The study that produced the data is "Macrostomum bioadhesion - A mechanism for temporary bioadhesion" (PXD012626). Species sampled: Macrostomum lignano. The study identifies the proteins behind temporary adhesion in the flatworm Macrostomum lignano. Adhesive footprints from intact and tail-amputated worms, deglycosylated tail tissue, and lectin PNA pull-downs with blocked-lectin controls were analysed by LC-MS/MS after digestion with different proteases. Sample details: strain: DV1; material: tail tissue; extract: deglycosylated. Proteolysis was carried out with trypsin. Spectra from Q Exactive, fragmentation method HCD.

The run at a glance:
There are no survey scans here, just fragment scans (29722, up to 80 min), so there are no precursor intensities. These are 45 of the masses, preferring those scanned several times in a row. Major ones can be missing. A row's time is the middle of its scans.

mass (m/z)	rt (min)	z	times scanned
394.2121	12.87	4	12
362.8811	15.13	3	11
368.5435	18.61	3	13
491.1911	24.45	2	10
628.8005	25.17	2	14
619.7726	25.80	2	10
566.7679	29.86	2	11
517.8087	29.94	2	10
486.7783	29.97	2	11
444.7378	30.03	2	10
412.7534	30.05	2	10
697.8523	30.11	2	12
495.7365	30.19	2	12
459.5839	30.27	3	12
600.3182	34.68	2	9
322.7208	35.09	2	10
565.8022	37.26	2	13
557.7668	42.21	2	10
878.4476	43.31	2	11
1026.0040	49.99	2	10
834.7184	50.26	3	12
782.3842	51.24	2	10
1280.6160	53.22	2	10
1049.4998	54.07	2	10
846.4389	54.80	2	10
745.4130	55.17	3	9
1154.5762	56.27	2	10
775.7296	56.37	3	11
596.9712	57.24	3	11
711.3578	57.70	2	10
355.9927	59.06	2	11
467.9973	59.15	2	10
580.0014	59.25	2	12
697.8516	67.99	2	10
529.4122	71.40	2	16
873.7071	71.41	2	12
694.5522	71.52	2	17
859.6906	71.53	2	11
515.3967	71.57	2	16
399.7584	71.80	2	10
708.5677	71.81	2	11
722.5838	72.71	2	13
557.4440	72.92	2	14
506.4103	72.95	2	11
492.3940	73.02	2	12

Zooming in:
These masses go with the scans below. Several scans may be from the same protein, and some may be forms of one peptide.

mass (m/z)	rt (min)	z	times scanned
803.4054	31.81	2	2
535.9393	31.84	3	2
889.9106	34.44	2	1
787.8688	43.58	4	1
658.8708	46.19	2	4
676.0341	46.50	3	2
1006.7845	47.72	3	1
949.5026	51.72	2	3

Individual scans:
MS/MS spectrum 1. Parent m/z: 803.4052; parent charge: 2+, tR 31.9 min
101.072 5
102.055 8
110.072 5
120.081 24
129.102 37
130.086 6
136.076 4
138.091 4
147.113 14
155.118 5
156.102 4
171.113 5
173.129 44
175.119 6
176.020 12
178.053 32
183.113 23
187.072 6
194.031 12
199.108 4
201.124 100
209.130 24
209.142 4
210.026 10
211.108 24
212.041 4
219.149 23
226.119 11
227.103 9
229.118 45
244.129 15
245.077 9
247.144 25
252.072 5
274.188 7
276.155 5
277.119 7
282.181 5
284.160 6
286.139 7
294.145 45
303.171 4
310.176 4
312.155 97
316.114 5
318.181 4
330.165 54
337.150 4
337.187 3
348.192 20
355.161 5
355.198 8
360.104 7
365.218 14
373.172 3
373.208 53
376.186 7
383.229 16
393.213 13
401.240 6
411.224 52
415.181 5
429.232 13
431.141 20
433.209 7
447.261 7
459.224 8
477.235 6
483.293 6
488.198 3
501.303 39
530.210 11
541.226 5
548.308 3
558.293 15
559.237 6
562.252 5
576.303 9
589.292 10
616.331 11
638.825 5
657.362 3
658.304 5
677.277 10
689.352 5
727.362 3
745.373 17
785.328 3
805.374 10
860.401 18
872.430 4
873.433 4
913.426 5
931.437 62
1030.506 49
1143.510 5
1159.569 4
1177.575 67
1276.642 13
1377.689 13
Peaks accounted for: 147.113 y1 +K, 276.155 y2 +E, 373.208 y3 +P, 501.303 y4 +K, 616.331 y5 +D, 745.373 y6 +E, 860.401 y7 +D, 931.437 y8 +A, 1030.506 y9 +V, 1177.575 y10 +F, 589.292 y10++, 1276.642 y11 +V, 638.825 y11++, 1377.689 y12 +T, 689.352 y12++, 229.118 b2 +EV, 330.165 b3 +T, 429.232 b4 +V, 576.303 b5 +F, 129.102 y1-H2O, 130.086 y1-NH3, 355.198 y3-H2O, 483.293 y4-H2O, 727.362 y6-H2O, 913.426 y8-H2O, 1159.569 y10-H2O, 211.108 b2-H2O, 312.155 b3-H2O, 411.224 b4-H2O, 558.293 b5-H2O, 657.362 b6-H2O, 102.055 a1, 201.124 a2, 401.240 a4, 548.308 a5, 171.113 int(VA), 187.072 int(AD), 199.108 int(PE-CO), 219.149 int(VF-CO), 227.103 int(PE), 244.129 int(DK), 245.077 int(DE), 247.144 int(VF), 286.139 int(VAD), 316.114 int(ADE), 318.181 int(FVA), 348.192 int(TVF), 355.161 int(EDK-H2O), 360.104 int(DED), 373.172 int(EDK), 415.181 int(VADE), 431.141 int(ADED), 433.209 int(FVAD), 447.261 int(VTVF), 488.198 int(DEDK), 120.081 imm(F)
Ranked matches:
* EVTVFVADEDKPEK - 99%
From: Adhesion protein 2 (A0A411ACY6)

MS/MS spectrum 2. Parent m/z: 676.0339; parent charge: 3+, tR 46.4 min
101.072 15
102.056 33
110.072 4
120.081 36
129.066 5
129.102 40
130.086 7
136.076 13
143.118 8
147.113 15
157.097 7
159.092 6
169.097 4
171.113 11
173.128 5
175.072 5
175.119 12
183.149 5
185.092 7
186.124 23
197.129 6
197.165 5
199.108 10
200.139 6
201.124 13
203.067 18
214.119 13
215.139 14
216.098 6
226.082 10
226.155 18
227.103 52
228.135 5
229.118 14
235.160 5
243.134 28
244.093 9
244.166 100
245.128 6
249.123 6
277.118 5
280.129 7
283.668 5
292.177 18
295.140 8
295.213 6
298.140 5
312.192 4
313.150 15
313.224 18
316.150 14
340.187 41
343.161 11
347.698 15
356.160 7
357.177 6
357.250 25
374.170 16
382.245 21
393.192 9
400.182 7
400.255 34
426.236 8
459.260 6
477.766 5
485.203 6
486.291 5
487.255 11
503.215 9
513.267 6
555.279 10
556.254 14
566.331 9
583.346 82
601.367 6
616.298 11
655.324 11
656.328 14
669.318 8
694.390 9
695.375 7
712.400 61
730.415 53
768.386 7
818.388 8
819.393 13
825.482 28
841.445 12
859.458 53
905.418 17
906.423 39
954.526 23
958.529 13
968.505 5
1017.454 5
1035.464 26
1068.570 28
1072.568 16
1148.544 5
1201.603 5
Peaks accounted for: 147.113 y1 +K, 244.166 y2 +P, 357.250 y3 +L, 486.291 y4 +E, 583.346 y5 +P, 292.177 y5++, 730.415 y6 +F, 859.458 y7 +E, 958.529 y8 +V, 1072.568 y9 +N, 1201.603 y10 +E, 200.139 b2 +KA, 313.224 b3 +L, 400.255 b4 +S, 712.400 b7 +PSQ, 825.482 b8 +L, 954.526 b9 +E, 477.766 b9++, 1068.570 b10 +N, 129.102 y1-H2O, 130.086 y1-NH3, 226.155 y2-H2O, 841.445 y7-H2O, 295.213 b3-H2O, 382.245 b4-H2O, 566.331 b6-H2O, 283.668 b6-H2O++, 694.390 b7-H2O, 695.375 b7-NH3, 347.698 b7-H2O++, 157.097 int(SP-CO), 173.128 int(LS-CO), 185.092 int(SP), 186.124 int(NV-CO), 199.108 int(PE-CO), 201.124 int(LS), 214.119 int(NV), 215.139 int(LE-CO), 216.098 int(SQ), 226.082 int(EN-H2O), 227.103 int(PE), 229.118 int(VE), 243.134 int(LE), 244.093 int(EN), 245.128 int(FP), 249.123 int(EF-CO), 277.118 int(EF), 295.140 int(PSQ-H2O), 313.150 int(PSQ), 340.187 int(PEL), 343.161 int(ENV), 356.160 int(EFP-H2O), 357.177 int(LEN), 374.170 int(EFP), 400.182 int(SPSQ), 426.236 int(PSQL), 487.255 int(FPEL), 503.215 int(EFPE), 555.279 int(PSQLE), 669.318 int(PSQLEN), 101.072 imm(Q), 102.056 imm(E), 120.081 imm(F)
Ranked matches:
* KALSPSQLENVEFPELPK - 99%
From: Adhesion protein 2 (A0A411ACY6)

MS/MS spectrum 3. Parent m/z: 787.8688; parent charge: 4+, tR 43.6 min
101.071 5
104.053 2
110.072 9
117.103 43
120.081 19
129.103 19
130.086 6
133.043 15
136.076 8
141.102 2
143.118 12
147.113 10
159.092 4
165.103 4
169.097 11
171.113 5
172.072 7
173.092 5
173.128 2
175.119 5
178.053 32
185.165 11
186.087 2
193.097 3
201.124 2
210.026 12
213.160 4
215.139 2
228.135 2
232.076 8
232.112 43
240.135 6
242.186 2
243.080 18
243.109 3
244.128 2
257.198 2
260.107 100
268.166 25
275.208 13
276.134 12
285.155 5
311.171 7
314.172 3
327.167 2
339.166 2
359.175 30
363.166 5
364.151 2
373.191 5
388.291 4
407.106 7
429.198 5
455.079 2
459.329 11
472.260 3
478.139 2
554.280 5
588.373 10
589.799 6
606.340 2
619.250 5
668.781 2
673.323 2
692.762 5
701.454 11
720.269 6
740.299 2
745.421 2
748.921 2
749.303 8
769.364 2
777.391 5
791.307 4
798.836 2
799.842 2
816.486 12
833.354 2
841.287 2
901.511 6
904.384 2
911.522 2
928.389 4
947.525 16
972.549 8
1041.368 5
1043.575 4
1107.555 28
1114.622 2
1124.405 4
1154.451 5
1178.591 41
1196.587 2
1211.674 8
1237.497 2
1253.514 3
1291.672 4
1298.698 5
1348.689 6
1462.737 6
Peaks accounted for: 147.113 y1 +K, 275.208 y2 +K, 388.291 y3 +L, 459.329 y4 +A, 588.373 y5 +E, 701.454 y6 +I, 816.486 y7 +D, 947.525 y8 +M, 1107.555 y9 +C[+57.0215], 554.280 y9++, 1178.591 y10 +A, 589.799 y10++, 1291.672 y11 +L, 1348.689 y12 +G, 1462.737 y13 +N, 260.107 b2 +VC[+57.0215], 359.175 b3 +V, 472.260 b4 +L, 928.389 b17++, 129.103 y1-H2O, 130.086 y1-NH3, 257.198 y2-H2O, 232.112 a2, 143.118 int(LG-CO), 171.113 int(LG), 172.072 int(NG), 173.092 int(AT), 185.165 int(VL-CO), 186.087 int(AN), 213.160 int(VL), 232.076 int(AC[+57.0215]), 242.186 int(LK), 243.109 int(ANG), 244.128 int(ATA), 285.155 int(NGL), 314.172 int(IEA), 373.191 int(C[+57.0215]VL), 407.106 int(C[+57.0215]MD), 429.198 int(DIEA), 478.139 int(AC[+57.0215]MD), 101.071 imm(Q), 104.053 imm(M), 110.072 imm(H), 133.043 imm(C(cam))
Ranked matches:
* VC[+57.0215]VLGDQQHC[+57.0215]DEATANGLAC[+57.0215]MDIEALKK at M+2 - 99%
From: Ribosomal protein (BOX15_Mlig004111g1, A0A267F4L9)

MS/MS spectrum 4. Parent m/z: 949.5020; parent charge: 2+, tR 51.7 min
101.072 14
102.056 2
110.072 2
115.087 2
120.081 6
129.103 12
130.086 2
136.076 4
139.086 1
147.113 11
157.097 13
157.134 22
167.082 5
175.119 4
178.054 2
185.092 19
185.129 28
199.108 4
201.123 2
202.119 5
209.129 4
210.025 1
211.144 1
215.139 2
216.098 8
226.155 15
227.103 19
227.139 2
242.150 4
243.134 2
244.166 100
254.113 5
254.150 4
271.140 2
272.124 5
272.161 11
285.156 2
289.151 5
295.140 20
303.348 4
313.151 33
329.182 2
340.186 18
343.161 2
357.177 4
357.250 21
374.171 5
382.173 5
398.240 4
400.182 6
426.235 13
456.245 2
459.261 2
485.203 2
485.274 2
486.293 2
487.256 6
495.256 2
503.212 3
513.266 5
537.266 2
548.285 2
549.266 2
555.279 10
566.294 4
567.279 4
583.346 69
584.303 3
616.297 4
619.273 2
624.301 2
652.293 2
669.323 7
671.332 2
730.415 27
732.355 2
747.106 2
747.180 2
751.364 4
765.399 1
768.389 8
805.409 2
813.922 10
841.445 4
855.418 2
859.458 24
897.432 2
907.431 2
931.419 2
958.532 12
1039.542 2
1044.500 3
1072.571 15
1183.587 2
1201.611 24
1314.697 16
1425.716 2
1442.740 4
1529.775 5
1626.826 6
Relative to scan 2, this peptide measures about 128.09 Da lighter. Shared peaks include scan 2's y3, y4, y5, y6, y7, y8, y9 and y10. Shifted by that mass: scan 2's b3 to 185.129 (b2 here), b4 to 272.161 (b3 here), b7 to 584.303 (b6 here).
Peaks accounted for: 147.113 y1 +K, 244.166 y2 +P, 357.250 y3 +L, 486.293 y4 +E, 583.346 y5 +P, 730.415 y6 +F, 859.458 y7 +E, 958.532 y8 +V, 1072.571 y9 +N, 1201.611 y10 +E, 1314.697 y11 +L, 1529.775 y13 +SQ, 765.399 y13++, 1626.826 y14 +P, 813.922 y14++, 185.129 b2 +AL, 272.161 b3 +S, 456.245 b5 +PS, 584.303 b6 +Q, 1039.542 b10, 129.103 y1-H2O, 130.086 y1-NH3, 226.155 y2-H2O, 227.139 y2-NH3, 841.445 y7-H2O, 1425.716 y12-NH3, 805.409 y14-NH3++, 254.150 b3-H2O, 566.294 b6-H2O, 567.279 b6-NH3, 157.134 a2, 157.097 int(SP-CO), 167.082 int(SP-H2O), 185.092 int(SP), 199.108 int(PE-CO), 201.123 int(LS), 211.144 int(LP), 215.139 int(LE-CO), 216.098 int(SQ), 227.103 int(PE), 242.150 int(QL), 243.134 int(LE), 254.113 int(SPS-H2O), 272.124 int(SPS), 295.140 int(PSQ-H2O), 313.151 int(PSQ), 329.182 int(SQL), 340.186 int(PEL), 343.161 int(ENV), 357.177 int(LEN), 374.171 int(EFP), 400.182 int(SPSQ), 426.235 int(PSQL), 487.256 int(FPEL), 503.212 int(EFPE), 555.279 int(PSQLE), 669.323 int(PSQLEN), 101.072 imm(Q), 102.056 imm(E), 120.081 imm(F)
Ranked matches:
* ALSPSQLENVEFPELPK - 99%
From: Adhesion protein 2 (A0A411ACY6)

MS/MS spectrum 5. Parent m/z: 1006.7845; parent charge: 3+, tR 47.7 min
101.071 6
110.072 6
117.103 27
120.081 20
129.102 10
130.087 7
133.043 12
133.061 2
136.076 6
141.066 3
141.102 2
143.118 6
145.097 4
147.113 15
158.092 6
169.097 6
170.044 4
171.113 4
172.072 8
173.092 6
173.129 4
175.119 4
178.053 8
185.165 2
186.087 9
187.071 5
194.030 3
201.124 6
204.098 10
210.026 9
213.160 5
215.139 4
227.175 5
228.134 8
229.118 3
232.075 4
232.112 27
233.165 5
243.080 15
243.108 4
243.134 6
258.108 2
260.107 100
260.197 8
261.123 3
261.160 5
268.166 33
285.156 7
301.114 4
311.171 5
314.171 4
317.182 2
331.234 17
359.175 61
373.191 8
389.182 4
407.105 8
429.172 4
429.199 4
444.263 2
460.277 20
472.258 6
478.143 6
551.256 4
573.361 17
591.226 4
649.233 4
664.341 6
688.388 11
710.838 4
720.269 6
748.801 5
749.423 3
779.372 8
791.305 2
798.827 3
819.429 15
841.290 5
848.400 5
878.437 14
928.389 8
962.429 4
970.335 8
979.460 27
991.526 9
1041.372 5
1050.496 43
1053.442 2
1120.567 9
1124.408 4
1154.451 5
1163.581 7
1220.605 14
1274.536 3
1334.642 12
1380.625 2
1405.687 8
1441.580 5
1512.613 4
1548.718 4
Peaks accounted for: 147.113 y1 +K, 260.197 y2 +L, 331.234 y3 +A, 460.277 y4 +E, 573.361 y5 +I, 688.388 y6 +D, 819.429 y7 +M, 979.460 y8 +C[+57.0215], 1050.496 y9 +A, 1163.581 y10 +L, 1220.605 y11 +G, 1334.642 y12 +N, 1405.687 y13 +A, 260.107 b2 +VC[+57.0215], 359.175 b3 +V, 472.258 b4 +L, 1441.580 b12, 1512.613 b13 +A, 928.389 b17++, 129.102 y1-H2O, 130.087 y1-NH3, 962.429 y8-NH3, 798.827 b14-NH3++, 232.112 a2, 444.263 a4, 143.118 int(LG-CO), 145.097 int(AT-CO), 158.092 int(AN-CO), 171.113 int(LG), 172.072 int(NG), 173.092 int(AT), 185.165 int(VL-CO), 186.087 int(AN), 201.124 int(DI-CO), 213.160 int(VL), 215.139 int(IE-CO), 229.118 int(DI), 232.075 int(AC[+57.0215]), 243.108 int(ANG), 243.134 int(IE), 285.156 int(NGL), 301.114 int(GDQ), 314.171 int(IEA), 373.191 int(C[+57.0215]VL), 407.105 int(C[+57.0215]MD), 429.172 int(GDQQ), 429.199 int(DIEA), 478.143 int(AC[+57.0215]MD), 101.071 imm(Q), 110.072 imm(H), 133.043 imm(C(cam))
Ranked matches:
* VC[+57.0215]VLGDQQHC[+57.0215]DEATANGLAC[+57.0215]MDIEALK - 99%
From: Ribosomal protein (BOX15_Mlig004111g1, A0A267F4L9)

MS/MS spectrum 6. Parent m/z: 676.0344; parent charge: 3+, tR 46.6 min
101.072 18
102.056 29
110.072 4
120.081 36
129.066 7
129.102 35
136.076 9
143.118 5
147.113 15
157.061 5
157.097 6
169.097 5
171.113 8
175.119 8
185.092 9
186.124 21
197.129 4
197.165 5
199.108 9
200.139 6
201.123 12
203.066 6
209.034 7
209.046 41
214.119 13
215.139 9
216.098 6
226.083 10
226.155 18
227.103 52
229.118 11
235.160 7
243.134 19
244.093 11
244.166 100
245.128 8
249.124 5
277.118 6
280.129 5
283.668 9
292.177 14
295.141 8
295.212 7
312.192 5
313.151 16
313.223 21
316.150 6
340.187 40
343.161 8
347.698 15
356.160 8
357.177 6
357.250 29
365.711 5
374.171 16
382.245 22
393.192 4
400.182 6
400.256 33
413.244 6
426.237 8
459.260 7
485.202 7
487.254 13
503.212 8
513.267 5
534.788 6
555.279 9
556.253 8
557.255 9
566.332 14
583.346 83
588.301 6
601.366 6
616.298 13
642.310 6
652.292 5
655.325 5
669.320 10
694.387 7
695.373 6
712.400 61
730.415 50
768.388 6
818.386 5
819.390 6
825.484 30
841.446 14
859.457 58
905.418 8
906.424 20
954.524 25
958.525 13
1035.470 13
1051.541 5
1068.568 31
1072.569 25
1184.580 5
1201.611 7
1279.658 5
Same precursor as scan 2 and at about the same time. Shared peaks include scan 2's y3, y5, y5++, y6, y7, y8, y9 and y10.
Peaks accounted for: 147.113 y1 +K, 244.166 y2 +P, 357.250 y3 +L, 583.346 y5 +PE, 292.177 y5++, 730.415 y6 +F, 365.711 y6++, 859.457 y7 +E, 958.525 y8 +V, 1072.569 y9 +N, 1201.611 y10 +E, 200.139 b2 +KA, 313.223 b3 +L, 400.256 b4 +S, 712.400 b7 +PSQ, 825.484 b8 +L, 413.244 b8++, 954.524 b9 +E, 1068.568 b10 +N, 534.788 b10++, 129.102 y1-H2O, 226.155 y2-H2O, 841.446 y7-H2O, 1184.580 y10-NH3, 295.212 b3-H2O, 382.245 b4-H2O, 566.332 b6-H2O, 283.668 b6-H2O++, 694.387 b7-H2O, 695.373 b7-NH3, 347.698 b7-H2O++, 1051.541 b10-NH3, 1279.658 b12-NH3, 157.097 int(SP-CO), 185.092 int(SP), 186.124 int(NV-CO), 199.108 int(PE-CO), 201.123 int(LS), 214.119 int(NV), 215.139 int(LE-CO), 216.098 int(SQ), 226.083 int(EN-H2O), 227.103 int(PE), 229.118 int(VE), 243.134 int(LE), 244.093 int(EN), 245.128 int(FP), 249.124 int(EF-CO), 277.118 int(EF), 295.141 int(PSQ-H2O), 313.151 int(PSQ), 340.187 int(PEL), 343.161 int(ENV), 356.160 int(EFP-H2O), 357.177 int(LEN), 374.171 int(EFP), 400.182 int(SPSQ), 426.237 int(PSQL), 487.254 int(FPEL), 503.212 int(EFPE), 555.279 int(PSQLE), 669.320 int(PSQLEN), 101.072 imm(Q), 102.056 imm(E), 120.081 imm(F)
Ranked matches:
* KALSPSQLENVEFPELPK - 99%
From: Adhesion protein 2 (A0A411ACY6)

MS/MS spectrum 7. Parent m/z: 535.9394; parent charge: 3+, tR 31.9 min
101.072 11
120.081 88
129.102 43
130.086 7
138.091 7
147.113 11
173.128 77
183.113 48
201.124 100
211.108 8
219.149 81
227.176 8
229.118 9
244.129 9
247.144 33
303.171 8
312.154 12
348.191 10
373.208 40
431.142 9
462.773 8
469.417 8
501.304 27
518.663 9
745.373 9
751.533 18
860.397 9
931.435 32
Same neutral mass as scan 1, in a different charge state and at about the same time. The peaks in common include scan 1's b2, y1, y3, y4, y6, y7 and y8.
Peaks accounted for: 147.113 y1 +K, 373.208 y3 +PE, 501.304 y4 +K, 745.373 y6 +ED, 860.397 y7 +D, 931.435 y8 +A, 229.118 b2 +EV, 129.102 y1-H2O, 130.086 y1-NH3, 211.108 b2-H2O, 312.154 b3-H2O, 201.124 a2, 219.149 int(VF-CO), 244.129 int(DK), 247.144 int(VF), 348.191 int(TVF), 431.142 int(ADED), 120.081 imm(F)
Ranked matches:
* EVTVFVADEDKPEK - 99%
From: Adhesion protein 2 (A0A411ACY6)

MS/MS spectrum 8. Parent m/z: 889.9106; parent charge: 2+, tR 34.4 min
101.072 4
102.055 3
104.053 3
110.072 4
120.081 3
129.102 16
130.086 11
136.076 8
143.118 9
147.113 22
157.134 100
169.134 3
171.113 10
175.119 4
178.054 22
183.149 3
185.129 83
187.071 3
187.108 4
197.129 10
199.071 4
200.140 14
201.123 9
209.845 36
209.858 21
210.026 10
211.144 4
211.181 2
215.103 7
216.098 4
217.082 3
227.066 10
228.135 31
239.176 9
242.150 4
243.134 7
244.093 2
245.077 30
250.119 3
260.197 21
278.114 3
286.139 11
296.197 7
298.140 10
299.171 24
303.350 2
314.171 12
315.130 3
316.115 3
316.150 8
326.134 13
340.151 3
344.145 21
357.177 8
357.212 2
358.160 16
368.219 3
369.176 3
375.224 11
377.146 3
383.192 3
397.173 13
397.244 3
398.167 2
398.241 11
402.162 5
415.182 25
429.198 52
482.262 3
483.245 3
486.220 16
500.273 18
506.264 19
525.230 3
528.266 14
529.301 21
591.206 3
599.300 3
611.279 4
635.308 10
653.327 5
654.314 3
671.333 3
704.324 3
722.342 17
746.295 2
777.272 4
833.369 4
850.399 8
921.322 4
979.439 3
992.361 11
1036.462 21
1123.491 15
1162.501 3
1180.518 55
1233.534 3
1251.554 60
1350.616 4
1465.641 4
Peaks accounted for: 147.113 y1 +K, 260.197 y2 +I, 375.224 y3 +D, 506.264 y4 +M, 635.308 y5 +E, 722.342 y6 +S, 850.399 y7 +Q, 979.439 y8 +E, 1036.462 y9 +G, 1123.491 y10 +S, 1180.518 y11 +G, 1251.554 y12 +A, 1350.616 y13 +V, 1465.641 y14 +D, 185.129 b2 +AI, 314.171 b3 +E, 429.198 b4 +D, 528.266 b5 +V, 599.300 b6 +A, 129.102 y1-H2O, 130.086 y1-NH3, 357.212 y3-H2O, 704.324 y6-H2O, 833.369 y7-NH3, 1162.501 y11-H2O, 1233.534 y12-H2O, 157.134 a2, 500.273 a5, 143.118 int(VA-CO), 171.113 int(VA), 187.071 int(GE), 187.108 int(DV-CO), 199.071 int(SE-H2O), 215.103 int(DV), 216.098 int(QS), 217.082 int(SE), 227.066 int(ED-H2O), 228.135 int(VAG), 243.134 int(IE), 245.077 int(ED), 286.139 int(DVA), 315.130 int(GEQ), 326.134 int(EDV-H2O), 340.151 int(IED-H2O), 344.145 int(EDV), 358.160 int(IED), 402.162 int(SGEQ), 415.182 int(EDVA), 101.072 imm(Q), 102.055 imm(E), 104.053 imm(M)
Ranked matches:
* AIEDVAGSGEQSEMDIK - 99%
From: RNase H domain-containing protein (A0A1I8FVG9)

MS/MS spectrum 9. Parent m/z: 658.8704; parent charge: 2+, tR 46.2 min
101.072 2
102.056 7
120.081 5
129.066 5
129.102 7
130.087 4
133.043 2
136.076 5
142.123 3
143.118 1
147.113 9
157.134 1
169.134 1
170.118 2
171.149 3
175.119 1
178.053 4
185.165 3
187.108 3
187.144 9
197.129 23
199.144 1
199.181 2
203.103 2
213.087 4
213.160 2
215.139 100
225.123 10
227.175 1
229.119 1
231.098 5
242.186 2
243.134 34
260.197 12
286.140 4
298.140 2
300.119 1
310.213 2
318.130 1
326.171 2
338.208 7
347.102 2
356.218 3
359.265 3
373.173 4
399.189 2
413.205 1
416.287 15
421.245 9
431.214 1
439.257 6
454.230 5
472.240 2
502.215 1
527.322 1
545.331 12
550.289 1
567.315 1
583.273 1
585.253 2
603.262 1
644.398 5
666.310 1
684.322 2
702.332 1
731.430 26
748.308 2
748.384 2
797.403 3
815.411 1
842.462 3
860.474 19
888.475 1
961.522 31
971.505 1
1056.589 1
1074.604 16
Peaks accounted for: 147.113 y1 +K, 260.197 y2 +L, 359.265 y3 +V, 416.287 y4 +G, 545.331 y5 +E, 644.398 y6 +V, 731.430 y7 +S, 860.474 y8 +E, 961.522 y9 +T, 1074.604 y10 +L, 243.134 b2 +EI, 356.218 b3 +L, 129.102 y1-H2O, 130.087 y1-NH3, 242.186 y2-H2O, 527.322 y5-H2O, 842.462 y8-H2O, 1056.589 y10-H2O, 225.123 b2-H2O, 338.208 b3-H2O, 439.257 b4-H2O, 102.056 a1, 215.139 a2, 185.165 int(VL-CO), 187.108 int(SV), 199.181 int(IL-CO), 203.103 int(TE-CO), 213.087 int(TE-H2O), 213.160 int(VL), 227.175 int(IL), 229.119 int(VE), 231.098 int(TE), 286.140 int(VEG), 300.119 int(TES-H2O), 318.130 int(TES), 373.173 int(SVEG), 431.214 int(LTES)
Ranked matches:
* EILTESVEGVLK - 99%
From: Ribosomal protein (BOX15_Mlig004111g1, A0A267F4L9)

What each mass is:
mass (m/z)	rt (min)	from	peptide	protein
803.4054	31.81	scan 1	EVTVFVADEDKPEK	Adhesion protein 2 (A0A411ACY6)
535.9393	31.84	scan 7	EVTVFVADEDKPEK	Adhesion protein 2 (A0A411ACY6)
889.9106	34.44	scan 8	AIEDVAGSGEQSEMDIK	RNase H domain-containing protein (A0A1I8FVG9)
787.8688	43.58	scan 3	VC[+57.0215]VLGDQQHC[+57.0215]DEATANGLAC[+57.0215]MDIEALKK at M+2	Ribosomal protein (A0A267F4L9)
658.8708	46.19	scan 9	EILTESVEGVLK	Ribosomal protein (A0A267F4L9)
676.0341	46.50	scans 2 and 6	KALSPSQLENVEFPELPK	Adhesion protein 2 (A0A411ACY6)
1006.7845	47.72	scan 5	VC[+57.0215]VLGDQQHC[+57.0215]DEATANGLAC[+57.0215]MDIEALK	Ribosomal protein (A0A267F4L9)
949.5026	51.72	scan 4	ALSPSQLENVEFPELPK	Adhesion protein 2 (A0A411ACY6)

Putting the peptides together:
- Scans 1, 2, 4, 6 and 7: 3 peptides of Adhesion protein 2 (A0A411ACY6). These scans cover residues 7419-7432 and 7446-7463 of its 14794 residues.
- Scans 3, 5 and 9: 3 peptides of Ribosomal protein (BOX15_Mlig004111g1, A0A267F4L9). These scans cover residues 10-21 and 67-94 of its 219 residues.